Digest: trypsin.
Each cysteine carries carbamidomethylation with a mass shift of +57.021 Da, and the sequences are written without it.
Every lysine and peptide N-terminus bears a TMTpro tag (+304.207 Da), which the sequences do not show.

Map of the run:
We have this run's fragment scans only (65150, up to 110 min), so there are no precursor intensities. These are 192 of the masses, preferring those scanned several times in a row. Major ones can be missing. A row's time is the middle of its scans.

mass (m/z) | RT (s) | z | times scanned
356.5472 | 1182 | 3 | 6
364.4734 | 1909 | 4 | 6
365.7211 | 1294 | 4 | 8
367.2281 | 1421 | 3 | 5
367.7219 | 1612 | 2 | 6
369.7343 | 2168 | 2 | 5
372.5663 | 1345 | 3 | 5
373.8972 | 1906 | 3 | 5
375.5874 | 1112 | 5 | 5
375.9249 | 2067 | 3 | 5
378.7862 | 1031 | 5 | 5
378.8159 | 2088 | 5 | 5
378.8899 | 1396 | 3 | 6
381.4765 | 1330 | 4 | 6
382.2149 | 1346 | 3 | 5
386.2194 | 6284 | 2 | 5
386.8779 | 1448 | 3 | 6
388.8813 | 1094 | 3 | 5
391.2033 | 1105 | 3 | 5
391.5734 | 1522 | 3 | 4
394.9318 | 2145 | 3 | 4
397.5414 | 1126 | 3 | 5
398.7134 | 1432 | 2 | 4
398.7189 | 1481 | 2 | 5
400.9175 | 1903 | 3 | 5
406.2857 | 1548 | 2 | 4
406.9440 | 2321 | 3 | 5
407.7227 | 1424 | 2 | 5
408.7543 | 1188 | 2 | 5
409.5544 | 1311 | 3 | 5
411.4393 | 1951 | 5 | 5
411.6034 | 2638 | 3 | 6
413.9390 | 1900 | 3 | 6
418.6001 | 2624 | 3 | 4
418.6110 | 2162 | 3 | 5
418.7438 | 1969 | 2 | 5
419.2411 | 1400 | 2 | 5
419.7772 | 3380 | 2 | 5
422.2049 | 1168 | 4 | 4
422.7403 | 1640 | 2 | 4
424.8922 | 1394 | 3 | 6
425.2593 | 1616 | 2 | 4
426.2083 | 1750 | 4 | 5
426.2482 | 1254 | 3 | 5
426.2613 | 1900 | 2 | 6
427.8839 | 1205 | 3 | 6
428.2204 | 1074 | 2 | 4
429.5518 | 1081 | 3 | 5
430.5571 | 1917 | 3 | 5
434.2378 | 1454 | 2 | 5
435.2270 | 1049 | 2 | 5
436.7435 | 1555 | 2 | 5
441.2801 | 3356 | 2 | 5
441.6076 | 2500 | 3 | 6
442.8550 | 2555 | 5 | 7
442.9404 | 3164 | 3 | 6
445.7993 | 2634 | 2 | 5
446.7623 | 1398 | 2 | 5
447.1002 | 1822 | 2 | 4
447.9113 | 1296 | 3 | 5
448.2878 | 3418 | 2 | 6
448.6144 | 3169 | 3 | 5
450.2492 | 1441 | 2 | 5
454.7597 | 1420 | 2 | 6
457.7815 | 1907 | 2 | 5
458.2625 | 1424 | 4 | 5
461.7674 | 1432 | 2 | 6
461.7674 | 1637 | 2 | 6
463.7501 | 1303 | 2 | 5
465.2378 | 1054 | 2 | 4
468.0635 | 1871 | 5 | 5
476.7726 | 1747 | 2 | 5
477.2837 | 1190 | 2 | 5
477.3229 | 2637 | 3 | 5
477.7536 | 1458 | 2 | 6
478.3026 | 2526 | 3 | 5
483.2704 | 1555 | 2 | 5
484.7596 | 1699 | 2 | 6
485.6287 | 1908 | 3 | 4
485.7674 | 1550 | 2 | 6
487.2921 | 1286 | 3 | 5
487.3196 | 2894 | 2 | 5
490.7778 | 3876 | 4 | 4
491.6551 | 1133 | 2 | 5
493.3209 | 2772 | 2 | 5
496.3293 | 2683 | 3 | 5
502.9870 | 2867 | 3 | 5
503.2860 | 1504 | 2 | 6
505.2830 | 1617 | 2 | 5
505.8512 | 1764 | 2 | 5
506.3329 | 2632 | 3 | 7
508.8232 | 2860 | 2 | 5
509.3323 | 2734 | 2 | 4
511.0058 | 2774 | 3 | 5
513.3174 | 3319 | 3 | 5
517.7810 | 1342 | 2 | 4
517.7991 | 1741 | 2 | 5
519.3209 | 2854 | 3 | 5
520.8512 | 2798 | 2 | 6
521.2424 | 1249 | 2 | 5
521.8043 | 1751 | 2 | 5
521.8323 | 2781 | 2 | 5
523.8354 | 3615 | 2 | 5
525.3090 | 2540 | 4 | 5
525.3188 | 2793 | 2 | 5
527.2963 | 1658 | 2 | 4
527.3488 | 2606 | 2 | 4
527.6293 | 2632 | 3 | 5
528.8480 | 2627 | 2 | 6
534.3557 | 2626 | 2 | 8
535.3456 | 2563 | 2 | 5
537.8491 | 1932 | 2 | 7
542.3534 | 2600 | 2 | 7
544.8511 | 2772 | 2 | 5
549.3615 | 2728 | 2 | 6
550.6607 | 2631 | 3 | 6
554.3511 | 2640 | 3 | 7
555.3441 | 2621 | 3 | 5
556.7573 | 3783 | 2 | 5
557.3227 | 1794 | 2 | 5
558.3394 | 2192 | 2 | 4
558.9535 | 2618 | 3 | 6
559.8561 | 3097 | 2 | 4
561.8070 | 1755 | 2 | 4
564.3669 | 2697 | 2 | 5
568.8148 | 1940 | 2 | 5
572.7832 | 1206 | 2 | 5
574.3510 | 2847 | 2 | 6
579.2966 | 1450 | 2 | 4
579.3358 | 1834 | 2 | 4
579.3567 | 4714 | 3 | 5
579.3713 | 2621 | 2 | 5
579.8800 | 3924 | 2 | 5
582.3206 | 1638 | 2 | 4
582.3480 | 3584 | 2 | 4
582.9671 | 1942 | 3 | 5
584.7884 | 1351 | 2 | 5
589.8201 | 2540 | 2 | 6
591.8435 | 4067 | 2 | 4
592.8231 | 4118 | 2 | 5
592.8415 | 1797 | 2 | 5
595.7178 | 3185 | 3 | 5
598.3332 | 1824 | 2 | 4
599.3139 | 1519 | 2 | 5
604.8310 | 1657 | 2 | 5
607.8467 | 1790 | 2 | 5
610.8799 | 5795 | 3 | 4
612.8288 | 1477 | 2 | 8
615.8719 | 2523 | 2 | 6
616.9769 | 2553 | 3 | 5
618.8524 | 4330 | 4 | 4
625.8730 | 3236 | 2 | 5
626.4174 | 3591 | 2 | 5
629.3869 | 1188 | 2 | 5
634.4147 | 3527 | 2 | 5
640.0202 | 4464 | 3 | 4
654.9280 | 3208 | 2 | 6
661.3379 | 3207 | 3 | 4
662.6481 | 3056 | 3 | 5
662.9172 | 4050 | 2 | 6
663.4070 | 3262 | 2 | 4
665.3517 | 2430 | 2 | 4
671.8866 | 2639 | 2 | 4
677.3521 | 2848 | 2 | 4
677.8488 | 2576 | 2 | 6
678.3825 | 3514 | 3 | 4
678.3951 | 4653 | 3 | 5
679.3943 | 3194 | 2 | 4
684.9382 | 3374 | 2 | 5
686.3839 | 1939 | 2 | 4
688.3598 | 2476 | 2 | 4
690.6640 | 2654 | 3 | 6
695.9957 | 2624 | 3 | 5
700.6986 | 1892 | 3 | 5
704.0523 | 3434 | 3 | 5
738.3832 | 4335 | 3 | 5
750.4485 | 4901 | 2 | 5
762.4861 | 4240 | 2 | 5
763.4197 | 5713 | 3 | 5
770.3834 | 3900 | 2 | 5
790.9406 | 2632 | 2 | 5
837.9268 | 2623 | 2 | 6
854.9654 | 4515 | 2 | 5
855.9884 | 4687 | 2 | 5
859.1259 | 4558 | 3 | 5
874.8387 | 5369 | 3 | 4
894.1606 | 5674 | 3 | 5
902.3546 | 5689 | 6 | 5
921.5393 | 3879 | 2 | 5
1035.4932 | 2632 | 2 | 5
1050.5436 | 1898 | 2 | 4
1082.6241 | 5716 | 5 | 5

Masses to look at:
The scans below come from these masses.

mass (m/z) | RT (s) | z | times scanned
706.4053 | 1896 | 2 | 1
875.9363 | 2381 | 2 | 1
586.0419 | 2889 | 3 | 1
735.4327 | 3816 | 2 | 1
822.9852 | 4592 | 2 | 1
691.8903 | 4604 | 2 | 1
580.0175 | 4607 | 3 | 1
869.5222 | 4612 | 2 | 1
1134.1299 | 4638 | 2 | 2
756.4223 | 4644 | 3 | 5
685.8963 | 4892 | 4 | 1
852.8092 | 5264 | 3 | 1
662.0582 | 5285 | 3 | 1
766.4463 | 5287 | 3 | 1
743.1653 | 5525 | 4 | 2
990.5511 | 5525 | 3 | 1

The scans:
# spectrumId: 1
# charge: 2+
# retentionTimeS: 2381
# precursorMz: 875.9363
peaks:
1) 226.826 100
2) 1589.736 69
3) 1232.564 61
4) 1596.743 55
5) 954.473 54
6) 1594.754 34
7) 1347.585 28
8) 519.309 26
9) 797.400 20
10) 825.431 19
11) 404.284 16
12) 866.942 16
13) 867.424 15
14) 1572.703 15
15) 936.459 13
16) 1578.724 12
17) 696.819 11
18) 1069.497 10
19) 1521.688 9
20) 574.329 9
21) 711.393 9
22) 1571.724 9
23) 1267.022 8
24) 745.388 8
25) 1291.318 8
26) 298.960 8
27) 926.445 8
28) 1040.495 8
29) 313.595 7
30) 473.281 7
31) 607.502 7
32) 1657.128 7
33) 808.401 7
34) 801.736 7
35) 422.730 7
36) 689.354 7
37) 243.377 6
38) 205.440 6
Marked peaks: 473.281 = y5; 574.329 = y6 +T; 711.393 = y7 +H; 825.431 = y8 +N; 954.473 = y9 +E; 1069.497 = y10 +D; 1232.564 = y11 +Y; 1347.585 = y12 +D; 404.284 = b1 +V; 519.309 = b2 +D; 797.400 = b4 +YD; 926.445 = b5 +E; 1040.495 = b6 +N; 696.819 = b10²⁺; 808.401 = y8-NH3; 936.459 = y9-H2O; 866.942 = p-H2O²⁺; 867.424 = p-NH3²⁺
Suggested sequence: VDYDENHTGGAIR
Posterior probability: 99%

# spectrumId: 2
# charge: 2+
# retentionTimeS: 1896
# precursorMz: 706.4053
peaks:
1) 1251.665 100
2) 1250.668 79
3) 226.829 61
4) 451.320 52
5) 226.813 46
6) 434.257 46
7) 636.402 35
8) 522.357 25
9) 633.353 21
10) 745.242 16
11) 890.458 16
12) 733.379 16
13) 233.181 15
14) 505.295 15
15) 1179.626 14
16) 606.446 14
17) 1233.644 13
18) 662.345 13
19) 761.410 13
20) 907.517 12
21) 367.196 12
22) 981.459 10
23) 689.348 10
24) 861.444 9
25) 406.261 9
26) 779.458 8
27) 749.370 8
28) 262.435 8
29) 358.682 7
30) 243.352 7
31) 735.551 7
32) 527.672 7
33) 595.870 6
Marked peaks: 451.320 = y1 +K; 522.357 = y2 +A; 779.458 = y4 +QE; 907.517 = y5 +Q; 434.257 = b1 +Q[Deamidated]; 505.295 = b2 +A; 633.353 = b3 +Q; 761.410 = b4 +Q; 890.458 = b5 +E; 406.261 = a1
Suggested sequence: Q[Deamidated]AQQEAK
Posterior probability: 99%

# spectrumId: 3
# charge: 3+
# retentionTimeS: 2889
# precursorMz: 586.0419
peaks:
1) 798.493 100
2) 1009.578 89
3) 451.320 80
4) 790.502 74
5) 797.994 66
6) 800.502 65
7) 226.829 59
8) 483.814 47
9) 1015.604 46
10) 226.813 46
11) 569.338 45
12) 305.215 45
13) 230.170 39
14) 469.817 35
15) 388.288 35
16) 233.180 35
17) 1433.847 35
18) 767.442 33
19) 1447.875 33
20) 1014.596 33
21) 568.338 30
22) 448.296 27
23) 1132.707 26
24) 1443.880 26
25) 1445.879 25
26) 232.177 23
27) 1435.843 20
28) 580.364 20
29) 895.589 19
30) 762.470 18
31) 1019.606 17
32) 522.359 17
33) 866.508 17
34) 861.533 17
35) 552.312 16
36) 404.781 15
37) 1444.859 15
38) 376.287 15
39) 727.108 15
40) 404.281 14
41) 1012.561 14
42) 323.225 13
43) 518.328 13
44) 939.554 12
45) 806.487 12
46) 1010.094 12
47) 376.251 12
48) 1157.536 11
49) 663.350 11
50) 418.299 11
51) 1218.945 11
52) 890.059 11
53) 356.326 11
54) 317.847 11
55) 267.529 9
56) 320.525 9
Marked peaks: 451.320 = y1 +K; 580.364 = y2 +E; 861.533 = y5 +PIA; 1019.606 = y7 +AS; 404.781 = b2²⁺ +KA; 895.589 = b3 +S; 448.296 = b3²⁺; 305.215 = intact tag
Suggested sequence: KASPIAEK
Posterior probability: 65%

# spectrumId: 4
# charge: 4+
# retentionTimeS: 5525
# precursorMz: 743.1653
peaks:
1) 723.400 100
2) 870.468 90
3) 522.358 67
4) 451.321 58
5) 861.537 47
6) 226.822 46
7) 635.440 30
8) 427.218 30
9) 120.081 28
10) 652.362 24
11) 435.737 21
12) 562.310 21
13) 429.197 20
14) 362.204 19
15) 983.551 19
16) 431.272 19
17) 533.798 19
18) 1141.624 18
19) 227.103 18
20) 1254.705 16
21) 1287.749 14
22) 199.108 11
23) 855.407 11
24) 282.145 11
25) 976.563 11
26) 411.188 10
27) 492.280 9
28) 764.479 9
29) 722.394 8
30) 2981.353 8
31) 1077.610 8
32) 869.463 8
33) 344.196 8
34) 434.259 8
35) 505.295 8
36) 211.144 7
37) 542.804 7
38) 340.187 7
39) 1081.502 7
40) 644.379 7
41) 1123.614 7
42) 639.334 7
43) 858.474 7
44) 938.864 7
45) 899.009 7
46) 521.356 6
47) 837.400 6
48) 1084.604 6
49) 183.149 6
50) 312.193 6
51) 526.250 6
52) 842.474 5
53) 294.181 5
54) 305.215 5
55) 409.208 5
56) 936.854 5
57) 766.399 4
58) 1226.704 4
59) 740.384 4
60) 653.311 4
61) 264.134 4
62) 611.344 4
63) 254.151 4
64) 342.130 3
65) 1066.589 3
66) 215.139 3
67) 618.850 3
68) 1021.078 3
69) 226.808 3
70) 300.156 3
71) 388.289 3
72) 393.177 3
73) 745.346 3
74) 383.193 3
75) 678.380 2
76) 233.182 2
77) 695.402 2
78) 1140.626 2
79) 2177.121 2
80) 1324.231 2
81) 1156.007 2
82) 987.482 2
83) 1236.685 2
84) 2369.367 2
Marked peaks: 451.321 = y1 +K; 522.358 = y2 +A; 635.440 = y3 +L; 764.479 = y4 +E; 861.537 = y5 +P; 431.272 = y5²⁺; 976.563 = y6 +D; 1077.610 = y7 +T; 1287.749 = y9 +PL; 644.379 = y9²⁺; 858.474 = y13²⁺; 434.259 = b1 +E; 505.295 = b2 +A; 652.362 = b3 +F; 723.400 = b4 +A; 870.468 = b5 +F; 983.551 = b6 +L; 1084.604 = b7 +T; 1141.624 = b8 +G; 1254.705 = b9 +L; 1066.589 = b7-H2O; 1123.614 = b8-H2O; 1236.685 = b9-H2O; 695.402 = a4; 842.474 = a5; 1226.704 = a9; 183.149 = LP-CO internal; 199.108 = PT internal; 211.144 = LP internal; 215.139 = LT internal; 227.103 = EP internal; 282.145 = PTT-H2O internal; 294.181 = LPT-H2O internal; 300.156 = PTT internal; 312.193 = LPT internal; 340.187 = EPL internal; 342.130 = DPE internal; 427.218 = PLTD internal; 429.197 = PTTE internal; 526.250 = PTTEP internal; 639.334 = PTTEPL internal; 653.311 = PLTDPE internal; 120.081 = immonium F; 305.215 = intact tag
Suggested sequence: EAFAFLTGLPTTEPLTDPELAK
Posterior probability: 99%

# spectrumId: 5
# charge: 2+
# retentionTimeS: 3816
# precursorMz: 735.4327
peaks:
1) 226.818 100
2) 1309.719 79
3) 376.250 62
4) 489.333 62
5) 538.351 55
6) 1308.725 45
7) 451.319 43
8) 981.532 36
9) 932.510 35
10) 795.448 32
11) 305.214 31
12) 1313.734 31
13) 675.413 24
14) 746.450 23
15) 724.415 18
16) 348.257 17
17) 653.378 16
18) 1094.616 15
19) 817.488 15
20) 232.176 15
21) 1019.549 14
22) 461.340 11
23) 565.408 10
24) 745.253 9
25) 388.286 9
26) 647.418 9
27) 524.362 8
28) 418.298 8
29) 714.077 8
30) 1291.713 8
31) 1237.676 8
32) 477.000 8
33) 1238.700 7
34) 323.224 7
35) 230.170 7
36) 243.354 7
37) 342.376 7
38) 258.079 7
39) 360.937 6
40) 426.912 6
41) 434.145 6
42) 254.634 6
Marked peaks: 451.319 = y1 +K; 538.351 = y2 +S; 653.378 = y3 +D; 724.415 = y4 +A; 795.448 = y5 +A; 981.532 = y6 +W; 1094.616 = y7 +I; 376.250 = b1 +A; 489.333 = b2 +I; 675.413 = b3 +W; 746.450 = b4 +A; 817.488 = b5 +A; 932.510 = b6 +D; 1019.549 = b7 +S; 348.257 = a1; 461.340 = a2; 647.418 = a3; 305.214 = intact tag
Suggested sequence: AIWAADSK
Posterior probability: 99%

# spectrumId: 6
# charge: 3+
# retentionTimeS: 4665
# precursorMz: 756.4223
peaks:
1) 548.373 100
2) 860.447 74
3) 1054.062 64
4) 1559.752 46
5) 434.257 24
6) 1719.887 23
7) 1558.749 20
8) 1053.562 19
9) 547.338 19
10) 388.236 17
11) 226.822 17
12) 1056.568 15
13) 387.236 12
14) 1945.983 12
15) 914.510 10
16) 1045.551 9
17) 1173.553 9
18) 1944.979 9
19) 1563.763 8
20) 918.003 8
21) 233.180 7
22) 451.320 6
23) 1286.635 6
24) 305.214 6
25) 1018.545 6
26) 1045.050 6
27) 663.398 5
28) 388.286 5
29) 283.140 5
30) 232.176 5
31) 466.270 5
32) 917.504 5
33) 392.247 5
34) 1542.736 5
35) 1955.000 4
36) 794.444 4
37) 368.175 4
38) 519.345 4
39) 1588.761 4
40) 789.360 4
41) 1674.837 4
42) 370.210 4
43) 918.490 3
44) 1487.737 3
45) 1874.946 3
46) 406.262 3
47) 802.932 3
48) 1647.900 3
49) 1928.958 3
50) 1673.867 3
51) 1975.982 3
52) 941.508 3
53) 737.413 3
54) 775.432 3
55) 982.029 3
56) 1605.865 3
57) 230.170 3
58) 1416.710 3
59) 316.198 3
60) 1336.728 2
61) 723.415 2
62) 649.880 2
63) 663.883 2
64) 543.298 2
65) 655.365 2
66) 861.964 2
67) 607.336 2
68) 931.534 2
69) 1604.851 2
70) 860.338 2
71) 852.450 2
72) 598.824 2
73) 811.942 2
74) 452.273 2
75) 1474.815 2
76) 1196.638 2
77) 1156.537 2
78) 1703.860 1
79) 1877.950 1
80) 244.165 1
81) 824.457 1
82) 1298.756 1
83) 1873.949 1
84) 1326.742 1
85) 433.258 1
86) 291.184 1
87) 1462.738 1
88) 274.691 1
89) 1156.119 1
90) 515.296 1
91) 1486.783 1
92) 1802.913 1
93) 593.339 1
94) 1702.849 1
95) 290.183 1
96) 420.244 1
Marked peaks: 451.320 = y1 +K; 548.373 = y2 +P; 274.691 = y2²⁺; 663.398 = y3 +D; 794.444 = y4 +M; 941.508 = y5 +F; 1336.728 = y9; 917.504 = y13²⁺; 434.257 = b1 +E; 547.338 = b2 +I; 775.432 = b4 +PM; 931.534 = b5 +R; 466.270 = b5²⁺; 607.336 = b8²⁺ +PGQ; 1326.742 = b9 +L; 663.883 = b9²⁺; 737.413 = b10²⁺ +F; 1604.851 = b11 +M; 802.932 = b11²⁺; 1719.887 = b12 +D; 860.447 = b12²⁺; 1474.815 = y10-H2O; 1605.865 = y11-H2O; 852.450 = y12-NH3²⁺; 914.510 = b5-NH3; 1196.638 = b8-NH3; 598.824 = b8-NH3²⁺; 655.365 = b9-NH3²⁺; 1702.849 = b12-NH3; 406.262 = a1; 519.345 = a2; 1298.756 = a9; 283.140 = PGQ internal; 305.214 = intact tag; 918.003 = y13²⁺ M+1; 1703.860 = b12-NH3 M+1
Suggested sequence: EIPMRPGQLFMDPK
Posterior probability: 99%

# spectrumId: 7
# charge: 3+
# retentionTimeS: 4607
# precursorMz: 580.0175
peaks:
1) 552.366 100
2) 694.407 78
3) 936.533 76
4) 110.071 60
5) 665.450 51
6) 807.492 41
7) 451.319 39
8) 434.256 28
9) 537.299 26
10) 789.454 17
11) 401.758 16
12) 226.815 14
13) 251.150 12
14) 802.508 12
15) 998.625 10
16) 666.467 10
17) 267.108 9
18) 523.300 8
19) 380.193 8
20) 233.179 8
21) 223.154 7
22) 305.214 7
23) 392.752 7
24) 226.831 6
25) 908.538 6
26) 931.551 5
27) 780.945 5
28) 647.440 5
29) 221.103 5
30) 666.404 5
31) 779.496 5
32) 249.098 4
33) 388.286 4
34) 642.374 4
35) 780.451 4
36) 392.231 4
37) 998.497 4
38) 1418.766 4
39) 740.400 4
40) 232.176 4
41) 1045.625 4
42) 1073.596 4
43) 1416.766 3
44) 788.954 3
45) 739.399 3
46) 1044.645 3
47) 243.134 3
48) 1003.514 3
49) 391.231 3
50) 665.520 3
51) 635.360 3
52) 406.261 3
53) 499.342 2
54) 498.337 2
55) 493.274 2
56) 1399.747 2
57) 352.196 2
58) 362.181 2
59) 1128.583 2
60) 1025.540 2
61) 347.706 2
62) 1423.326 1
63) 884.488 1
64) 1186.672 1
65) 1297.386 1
Marked peaks: 451.319 = y1 +K; 552.366 = y2 +T; 665.450 = y3 +L; 802.508 = y4 +H; 401.758 = y4²⁺; 931.551 = y5 +E; 434.256 = b1 +E; 694.407 = b3 +FI; 807.492 = b4 +L; 936.533 = b5 +E; 1073.596 = b6 +H; 537.299 = b6²⁺; 1186.672 = b7 +L; 647.440 = y3-H2O; 392.752 = y4-H2O²⁺; 635.360 = b8-H2O²⁺; 406.261 = a1; 779.496 = a4; 908.538 = a5; 223.154 = HL-CO internal; 243.134 = LE internal; 249.098 = EH-H2O internal; 251.150 = HL internal; 267.108 = EH internal; 352.196 = HLT internal; 362.181 = LEH-H2O internal; 380.193 = LEH internal; 493.274 = ILEH internal; 110.071 = immonium H; 305.214 = intact tag
Suggested sequence: EFILEHLTK
Posterior probability: 99%

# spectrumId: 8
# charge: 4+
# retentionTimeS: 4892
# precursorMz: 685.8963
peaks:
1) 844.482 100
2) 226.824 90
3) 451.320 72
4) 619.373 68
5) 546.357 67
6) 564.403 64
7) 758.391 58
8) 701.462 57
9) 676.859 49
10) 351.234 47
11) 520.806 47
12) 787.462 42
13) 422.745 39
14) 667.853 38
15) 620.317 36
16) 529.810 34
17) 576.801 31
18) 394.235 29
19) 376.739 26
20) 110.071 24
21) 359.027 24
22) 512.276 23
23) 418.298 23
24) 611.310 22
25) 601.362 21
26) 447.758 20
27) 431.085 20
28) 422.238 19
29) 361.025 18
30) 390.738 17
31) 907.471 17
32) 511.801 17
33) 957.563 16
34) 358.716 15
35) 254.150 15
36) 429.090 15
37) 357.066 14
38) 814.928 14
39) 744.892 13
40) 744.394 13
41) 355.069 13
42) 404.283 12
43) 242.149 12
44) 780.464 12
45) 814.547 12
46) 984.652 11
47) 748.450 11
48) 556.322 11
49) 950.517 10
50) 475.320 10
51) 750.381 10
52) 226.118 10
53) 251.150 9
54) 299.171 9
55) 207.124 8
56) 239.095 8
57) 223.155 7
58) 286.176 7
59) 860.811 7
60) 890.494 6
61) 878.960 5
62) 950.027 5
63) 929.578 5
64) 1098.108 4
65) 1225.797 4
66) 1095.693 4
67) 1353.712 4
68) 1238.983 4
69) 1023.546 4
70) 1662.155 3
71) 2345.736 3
Marked peaks: 451.320 = y1 +K; 564.403 = y2 +L; 701.462 = y3 +H; 351.234 = y3²⁺; 814.547 = y4 +I; 984.652 = y6 +GL; 1225.797 = y8 +LQ; 1098.108 = y16²⁺; 418.298 = b1 +L; 546.357 = b2 +Q; 780.464 = b4 +PH; 390.738 = b4²⁺; 447.758 = b5²⁺ +N; 1023.546 = b6 +E; 512.276 = b6²⁺; 576.801 = b7²⁺ +E; 620.317 = b8²⁺ +S; 676.859 = b9²⁺ +L; 758.391 = b10²⁺ +Y; 814.928 = b11²⁺ +L; 878.960 = b12²⁺ +Q; 907.471 = b13²⁺ +G; 611.310 = b8-H2O²⁺; 667.853 = b9-H2O²⁺; 223.155 = IH-CO internal; 226.118 = QP internal; 242.149 = LQ internal; 251.150 = IH internal; 299.171 = LQG internal; 110.071 = immonium H
Suggested sequence: LQPHNEESLYLQGLIHLK
Posterior probability: 99%

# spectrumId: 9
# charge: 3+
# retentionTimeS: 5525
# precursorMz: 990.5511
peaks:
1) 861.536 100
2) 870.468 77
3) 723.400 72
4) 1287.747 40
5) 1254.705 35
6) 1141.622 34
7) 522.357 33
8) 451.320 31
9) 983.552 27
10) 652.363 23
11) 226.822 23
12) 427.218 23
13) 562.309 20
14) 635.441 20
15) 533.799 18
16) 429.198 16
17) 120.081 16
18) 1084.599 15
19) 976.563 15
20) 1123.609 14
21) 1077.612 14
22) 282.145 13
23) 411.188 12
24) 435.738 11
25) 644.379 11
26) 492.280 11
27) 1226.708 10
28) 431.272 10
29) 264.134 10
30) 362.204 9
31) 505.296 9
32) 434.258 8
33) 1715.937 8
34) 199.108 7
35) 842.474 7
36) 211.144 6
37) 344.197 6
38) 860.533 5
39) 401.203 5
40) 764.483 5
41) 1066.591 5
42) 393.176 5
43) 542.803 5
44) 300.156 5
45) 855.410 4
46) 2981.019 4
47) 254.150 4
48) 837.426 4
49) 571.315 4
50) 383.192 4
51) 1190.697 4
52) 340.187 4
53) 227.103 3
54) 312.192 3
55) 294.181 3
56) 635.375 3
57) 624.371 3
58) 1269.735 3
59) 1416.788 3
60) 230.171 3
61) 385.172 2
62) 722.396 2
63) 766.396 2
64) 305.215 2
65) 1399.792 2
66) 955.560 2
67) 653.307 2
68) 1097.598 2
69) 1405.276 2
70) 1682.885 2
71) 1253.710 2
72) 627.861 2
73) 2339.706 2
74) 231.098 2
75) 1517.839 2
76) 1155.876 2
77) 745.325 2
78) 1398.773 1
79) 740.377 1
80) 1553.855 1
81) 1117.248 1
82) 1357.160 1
Same neutral mass as scan 4, in a different charge state and at about the same time. Shared peaks include that scan's y3, y4, y5, y5²⁺, y6, y7, y9 and y9²⁺.
Marked peaks: 451.320 = y1 +K; 522.357 = y2 +A; 635.441 = y3 +L; 764.483 = y4 +E; 861.536 = y5 +P; 431.272 = y5²⁺; 976.563 = y6 +D; 1077.612 = y7 +T; 1190.697 = y8 +L; 1287.747 = y9 +P; 644.379 = y9²⁺; 1416.788 = y10 +E; 1517.839 = y11 +T; 1715.937 = y13 +PT; 434.258 = b1 +E; 505.296 = b2 +A; 652.363 = b3 +F; 723.400 = b4 +A; 870.468 = b5 +F; 983.552 = b6 +L; 1084.599 = b7 +T; 1141.622 = b8 +G; 1254.705 = b9 +L; 1553.855 = b12 +PTT; 1682.885 = b13 +E; 1269.735 = y9-H2O; 635.375 = y9-H2O²⁺; 1398.773 = y10-H2O; 1066.591 = b7-H2O; 1123.609 = b8-H2O; 624.371 = a3; 842.474 = a5; 955.560 = a6; 1226.708 = a9; 199.108 = PT internal; 211.144 = LP internal; 227.103 = EP internal; 231.098 = TE internal; 282.145 = PTT-H2O internal; 294.181 = LPT-H2O internal; 300.156 = PTT internal; 312.192 = LPT internal; 340.187 = EPL internal; 427.218 = PLTD internal; 429.198 = PTTE internal; 120.081 = immonium F; 305.215 = intact tag
Suggested sequence: EAFAFLTGLPTTEPLTDPELAK
Posterior probability: 99%

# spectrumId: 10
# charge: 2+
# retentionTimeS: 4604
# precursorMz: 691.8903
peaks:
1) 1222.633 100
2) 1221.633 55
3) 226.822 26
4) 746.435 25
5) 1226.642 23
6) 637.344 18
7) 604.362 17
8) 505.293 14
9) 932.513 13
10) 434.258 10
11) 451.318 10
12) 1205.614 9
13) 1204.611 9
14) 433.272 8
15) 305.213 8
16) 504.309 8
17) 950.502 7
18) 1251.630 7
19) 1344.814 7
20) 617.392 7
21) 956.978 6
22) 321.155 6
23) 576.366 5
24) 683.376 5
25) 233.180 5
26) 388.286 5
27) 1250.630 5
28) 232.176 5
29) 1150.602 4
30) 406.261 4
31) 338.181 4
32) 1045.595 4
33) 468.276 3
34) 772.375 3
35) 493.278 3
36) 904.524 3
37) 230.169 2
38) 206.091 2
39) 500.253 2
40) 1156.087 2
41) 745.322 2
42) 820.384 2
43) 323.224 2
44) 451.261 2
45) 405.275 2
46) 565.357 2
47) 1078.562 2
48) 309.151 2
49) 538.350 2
Marked peaks: 338.181 = y2 +YR; 451.261 = y3 +I; 637.344 = y4 +W; 950.502 = y7 +ALE; 433.272 = b1 +Q; 504.309 = b2 +A; 617.392 = b3 +L; 746.435 = b4 +E; 932.513 = b5 +W; 1045.595 = b6 +I; 321.155 = y2-NH3; 405.275 = a1; 904.524 = a5; 683.376 = p-NH3²⁺; 305.213 = intact tag
Suggested sequence: QALEWIYR
Posterior probability: 99%

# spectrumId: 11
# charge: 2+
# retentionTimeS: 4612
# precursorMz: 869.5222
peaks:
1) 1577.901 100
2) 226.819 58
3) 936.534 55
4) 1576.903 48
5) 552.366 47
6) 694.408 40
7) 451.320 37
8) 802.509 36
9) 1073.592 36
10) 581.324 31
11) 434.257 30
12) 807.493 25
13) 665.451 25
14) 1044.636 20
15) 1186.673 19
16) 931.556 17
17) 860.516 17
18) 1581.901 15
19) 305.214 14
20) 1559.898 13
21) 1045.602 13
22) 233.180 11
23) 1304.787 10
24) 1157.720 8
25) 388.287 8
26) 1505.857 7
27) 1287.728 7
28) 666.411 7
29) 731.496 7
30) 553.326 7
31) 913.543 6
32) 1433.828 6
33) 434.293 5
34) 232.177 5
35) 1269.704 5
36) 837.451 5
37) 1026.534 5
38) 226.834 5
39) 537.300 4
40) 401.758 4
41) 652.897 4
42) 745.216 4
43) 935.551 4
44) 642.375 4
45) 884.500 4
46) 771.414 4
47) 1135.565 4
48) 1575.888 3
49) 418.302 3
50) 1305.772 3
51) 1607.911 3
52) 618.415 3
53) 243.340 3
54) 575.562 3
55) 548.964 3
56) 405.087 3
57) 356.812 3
The same neutral mass as scan 7, at another charge and at about the same time. Recurring here: scan 7's b6²⁺, b7, y1, y2, y3, y4, y4²⁺ and y5.
Marked peaks: 451.320 = y1 +K; 552.366 = y2 +T; 665.451 = y3 +L; 802.509 = y4 +H; 401.758 = y4²⁺; 931.556 = y5 +E; 1044.636 = y6 +L; 1157.720 = y7 +I; 1304.787 = y8 +F; 652.897 = y8²⁺; 434.257 = b1 +E; 581.324 = b2 +F; 694.408 = b3 +I; 807.493 = b4 +L; 936.534 = b5 +E; 1073.592 = b6 +H; 537.300 = b6²⁺; 1186.673 = b7 +L; 1287.728 = b8 +T; 434.293 = y1-NH3; 913.543 = y5-H2O; 1269.704 = b8-H2O; 553.326 = a2; 666.411 = a3; 1045.602 = a6; 860.516 = p-H2O²⁺; 305.214 = intact tag
Suggested sequence: EFILEHLTK
Posterior probability: 99%

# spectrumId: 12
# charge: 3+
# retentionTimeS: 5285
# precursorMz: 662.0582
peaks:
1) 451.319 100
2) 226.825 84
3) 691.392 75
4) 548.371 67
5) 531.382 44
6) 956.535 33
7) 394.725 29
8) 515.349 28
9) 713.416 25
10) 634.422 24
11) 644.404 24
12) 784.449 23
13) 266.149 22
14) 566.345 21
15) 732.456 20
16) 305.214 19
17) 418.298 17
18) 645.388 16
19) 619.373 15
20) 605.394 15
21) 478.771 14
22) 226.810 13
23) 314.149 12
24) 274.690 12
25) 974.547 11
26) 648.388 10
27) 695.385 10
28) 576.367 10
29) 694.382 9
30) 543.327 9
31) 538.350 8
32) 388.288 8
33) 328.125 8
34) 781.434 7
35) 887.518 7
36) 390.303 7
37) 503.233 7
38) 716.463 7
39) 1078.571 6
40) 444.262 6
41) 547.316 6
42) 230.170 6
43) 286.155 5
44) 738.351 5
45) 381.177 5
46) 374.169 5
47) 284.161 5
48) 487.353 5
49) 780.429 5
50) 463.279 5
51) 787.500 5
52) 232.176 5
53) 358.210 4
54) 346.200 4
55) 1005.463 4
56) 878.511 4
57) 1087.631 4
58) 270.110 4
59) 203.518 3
Marked peaks: 451.319 = y1 +K; 566.345 = y2 +D; 713.416 = y3 +F; 784.449 = y4 +A; 463.279 = b2 +TG; 576.367 = b3 +I; 691.392 = b4 +D; 887.518 = b6 +PV; 974.547 = b7 +S; 1087.631 = b8 +L; 956.535 = b7-H2O; 548.371 = a3; 266.149 = PVS-H2O internal; 284.161 = PVS internal; 305.214 = intact tag
Suggested sequence: TGIDPVSLIAFDK
Posterior probability: 99%

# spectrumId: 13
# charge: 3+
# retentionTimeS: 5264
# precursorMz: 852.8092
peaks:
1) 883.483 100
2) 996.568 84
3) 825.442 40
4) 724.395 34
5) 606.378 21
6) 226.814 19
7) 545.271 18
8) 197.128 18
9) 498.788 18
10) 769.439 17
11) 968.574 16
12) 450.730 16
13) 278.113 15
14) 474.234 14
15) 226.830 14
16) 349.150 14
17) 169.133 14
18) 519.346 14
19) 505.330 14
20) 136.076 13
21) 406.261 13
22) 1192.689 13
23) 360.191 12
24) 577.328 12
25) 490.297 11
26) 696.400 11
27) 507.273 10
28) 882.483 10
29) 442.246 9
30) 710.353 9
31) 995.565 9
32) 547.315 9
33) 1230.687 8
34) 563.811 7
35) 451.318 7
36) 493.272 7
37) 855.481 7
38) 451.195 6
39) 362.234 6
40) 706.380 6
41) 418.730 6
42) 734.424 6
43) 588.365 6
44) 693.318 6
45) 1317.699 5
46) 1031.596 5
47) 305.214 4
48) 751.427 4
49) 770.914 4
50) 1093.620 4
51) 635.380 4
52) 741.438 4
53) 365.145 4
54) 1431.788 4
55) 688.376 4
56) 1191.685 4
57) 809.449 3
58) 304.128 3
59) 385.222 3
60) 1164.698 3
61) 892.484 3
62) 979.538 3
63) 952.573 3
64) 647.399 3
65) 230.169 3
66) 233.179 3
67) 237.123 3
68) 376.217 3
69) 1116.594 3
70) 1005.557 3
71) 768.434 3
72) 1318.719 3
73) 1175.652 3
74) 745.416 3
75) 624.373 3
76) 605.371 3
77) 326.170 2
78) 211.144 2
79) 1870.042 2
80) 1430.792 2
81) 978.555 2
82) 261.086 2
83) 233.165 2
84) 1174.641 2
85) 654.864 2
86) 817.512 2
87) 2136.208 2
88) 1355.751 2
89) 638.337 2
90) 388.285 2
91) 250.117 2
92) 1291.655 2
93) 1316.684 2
Marked peaks: 745.416 = y7; 892.484 = y8 +F; 1005.557 = y9 +L; 1230.687 = y11 +PQ; 1317.699 = y12 +S; 1430.792 = y13 +L; 688.376 = b3 +M[Oxidation]VH; 450.730 = b5²⁺ +PD; 507.273 = b6²⁺ +I; 563.811 = b7²⁺ +I; 1116.594 = y10-NH3; 624.373 = b3-CH4SO; 654.864 = b9-H2O²⁺; 305.214 = intact tag; 1431.788 = y13 M+1
Suggested sequence: M[Oxidation]VHPDIILSPQLFGSEILAR
Posterior probability: 90%

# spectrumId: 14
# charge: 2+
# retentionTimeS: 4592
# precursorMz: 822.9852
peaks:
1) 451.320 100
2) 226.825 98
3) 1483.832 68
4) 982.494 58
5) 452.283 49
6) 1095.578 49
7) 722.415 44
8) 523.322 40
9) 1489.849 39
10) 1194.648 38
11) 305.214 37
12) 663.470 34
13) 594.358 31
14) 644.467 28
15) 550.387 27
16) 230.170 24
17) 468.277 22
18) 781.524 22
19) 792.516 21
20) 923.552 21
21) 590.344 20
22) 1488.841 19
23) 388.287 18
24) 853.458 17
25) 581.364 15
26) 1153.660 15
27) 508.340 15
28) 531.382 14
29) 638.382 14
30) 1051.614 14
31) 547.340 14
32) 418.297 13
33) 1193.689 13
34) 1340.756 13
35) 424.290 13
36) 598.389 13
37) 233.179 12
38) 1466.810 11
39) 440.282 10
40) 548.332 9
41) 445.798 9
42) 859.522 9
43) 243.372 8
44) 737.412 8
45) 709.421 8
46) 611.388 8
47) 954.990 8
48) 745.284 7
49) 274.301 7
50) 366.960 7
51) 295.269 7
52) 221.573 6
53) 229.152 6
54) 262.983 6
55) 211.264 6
Marked peaks: 451.320 = y1 +K; 550.387 = y2 +V; 663.470 = y3 +L; 792.516 = y4 +E; 923.552 = y5 +M; 1051.614 = y6 +Q; 1193.689 = y8 +AA; 452.283 = b1 +F; 523.322 = b2 +A; 594.358 = b3 +A; 722.415 = b4 +Q; 853.458 = b5 +M; 982.494 = b6 +E; 1095.578 = b7 +L; 1194.648 = b8 +V; 424.290 = a1; 305.214 = intact tag
Suggested sequence: FAAQMELVK
Posterior probability: 99%

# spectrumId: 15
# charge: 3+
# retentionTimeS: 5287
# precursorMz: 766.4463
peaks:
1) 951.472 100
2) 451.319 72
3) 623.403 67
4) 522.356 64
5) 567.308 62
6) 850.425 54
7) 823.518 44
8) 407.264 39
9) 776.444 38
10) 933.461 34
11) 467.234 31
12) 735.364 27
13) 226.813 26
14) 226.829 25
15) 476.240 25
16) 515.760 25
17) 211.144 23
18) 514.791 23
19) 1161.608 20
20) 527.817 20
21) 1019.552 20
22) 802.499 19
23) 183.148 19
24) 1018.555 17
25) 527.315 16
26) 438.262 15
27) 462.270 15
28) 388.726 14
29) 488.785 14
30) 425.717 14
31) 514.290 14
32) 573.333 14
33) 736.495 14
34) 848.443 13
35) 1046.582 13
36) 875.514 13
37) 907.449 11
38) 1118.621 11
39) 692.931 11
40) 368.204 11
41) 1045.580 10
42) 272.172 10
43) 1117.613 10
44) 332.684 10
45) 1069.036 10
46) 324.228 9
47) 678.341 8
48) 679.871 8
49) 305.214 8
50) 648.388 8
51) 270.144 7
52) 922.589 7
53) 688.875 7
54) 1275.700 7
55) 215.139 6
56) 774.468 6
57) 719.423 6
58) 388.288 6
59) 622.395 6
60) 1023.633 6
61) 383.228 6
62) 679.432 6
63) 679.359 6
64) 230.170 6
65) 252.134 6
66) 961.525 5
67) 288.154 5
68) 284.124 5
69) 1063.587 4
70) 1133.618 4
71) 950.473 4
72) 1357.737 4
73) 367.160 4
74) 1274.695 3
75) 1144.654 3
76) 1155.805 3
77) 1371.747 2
Marked peaks: 451.319 = y1 +K; 522.356 = y2 +A; 623.403 = y3 +T; 823.518 = y5 +SL; 922.589 = y6 +V; 1023.633 = y7 +T; 567.308 = b2 +FD; 850.425 = b5 +PAD; 951.472 = b6 +T; 1161.608 = b8 +PI; 1274.695 = b9 +L; 933.461 = b6-H2O; 1357.737 = b10-H2O; 1133.618 = a8; 183.148 = PI-CO internal; 211.144 = PI internal; 215.139 = LT internal; 270.144 = TVS-H2O internal; 284.124 = DPA internal; 288.154 = TVS internal; 324.228 = PIL internal; 305.214 = intact tag
Suggested sequence: FDPADTPILTVSLTAK
Posterior probability: 99%

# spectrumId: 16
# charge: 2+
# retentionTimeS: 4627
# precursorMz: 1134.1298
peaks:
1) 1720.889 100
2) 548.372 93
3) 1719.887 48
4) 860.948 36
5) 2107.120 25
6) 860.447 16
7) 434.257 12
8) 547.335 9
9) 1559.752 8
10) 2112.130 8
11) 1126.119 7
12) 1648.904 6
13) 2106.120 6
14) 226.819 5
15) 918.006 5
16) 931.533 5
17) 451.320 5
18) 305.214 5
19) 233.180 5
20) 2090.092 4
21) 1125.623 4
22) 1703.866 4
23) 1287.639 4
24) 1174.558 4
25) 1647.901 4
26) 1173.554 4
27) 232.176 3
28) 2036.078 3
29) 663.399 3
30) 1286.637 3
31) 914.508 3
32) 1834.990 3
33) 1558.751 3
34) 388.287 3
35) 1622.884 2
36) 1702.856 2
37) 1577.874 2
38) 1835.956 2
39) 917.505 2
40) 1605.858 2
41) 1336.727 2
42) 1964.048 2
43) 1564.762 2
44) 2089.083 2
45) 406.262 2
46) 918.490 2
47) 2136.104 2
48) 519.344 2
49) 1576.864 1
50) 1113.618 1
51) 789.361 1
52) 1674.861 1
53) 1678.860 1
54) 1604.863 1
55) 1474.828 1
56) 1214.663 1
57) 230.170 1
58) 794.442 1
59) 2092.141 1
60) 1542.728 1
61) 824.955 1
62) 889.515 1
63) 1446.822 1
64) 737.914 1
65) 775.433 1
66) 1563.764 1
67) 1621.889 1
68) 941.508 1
Same neutral mass as scan 6, at another charge. Shared peaks include scan 6's b12²⁺, y1, y2, y3, y4, y5, y9 and y13²⁺.
Marked peaks: 451.320 = y1 +K; 548.372 = y2 +P; 663.399 = y3 +D; 794.442 = y4 +M; 941.508 = y5 +F; 1336.727 = y9; 917.505 = y13²⁺; 434.257 = b1 +E; 547.335 = b2 +I; 775.433 = b4 +PM; 931.533 = b5 +R; 1604.863 = b11; 1719.887 = b12 +D; 860.447 = b12²⁺; 737.914 = y10-H2O²⁺; 1605.858 = y11-H2O; 914.508 = b5-NH3; 1702.856 = b12-NH3; 406.262 = a1; 519.344 = a2; 1576.864 = a11; 1125.623 = p-NH3²⁺; 305.214 = intact tag; 1126.119 = p-NH3²⁺ M+1; 1577.874 = a11 M+1; 1703.866 = b12-NH3 M+1
Suggested sequence: EIPMRPGQLFMDPK
Posterior probability: 99%

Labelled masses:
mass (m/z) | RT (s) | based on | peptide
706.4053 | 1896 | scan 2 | Q[Deamidated]AQQEAK
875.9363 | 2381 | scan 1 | VDYDENHTGGAIR
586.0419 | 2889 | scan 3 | KASPIAEK (uncertain)
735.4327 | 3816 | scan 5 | AIWAADSK
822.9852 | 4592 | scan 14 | FAAQMELVK
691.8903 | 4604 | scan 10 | QALEWIYR
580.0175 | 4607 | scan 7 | EFILEHLTK
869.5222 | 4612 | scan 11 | EFILEHLTK
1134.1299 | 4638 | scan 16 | EIPMRPGQLFMDPK
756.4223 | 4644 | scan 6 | EIPMRPGQLFMDPK
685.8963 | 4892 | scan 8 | LQPHNEESLYLQGLIHLK
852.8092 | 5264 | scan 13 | M[Oxidation]VHPDIILSPQLFGSEILAR
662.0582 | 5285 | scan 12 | TGIDPVSLIAFDK
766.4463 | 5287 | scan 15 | FDPADTPILTVSLTAK
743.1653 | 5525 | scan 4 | EAFAFLTGLPTTEPLTDPELAK
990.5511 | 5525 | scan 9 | EAFAFLTGLPTTEPLTDPELAK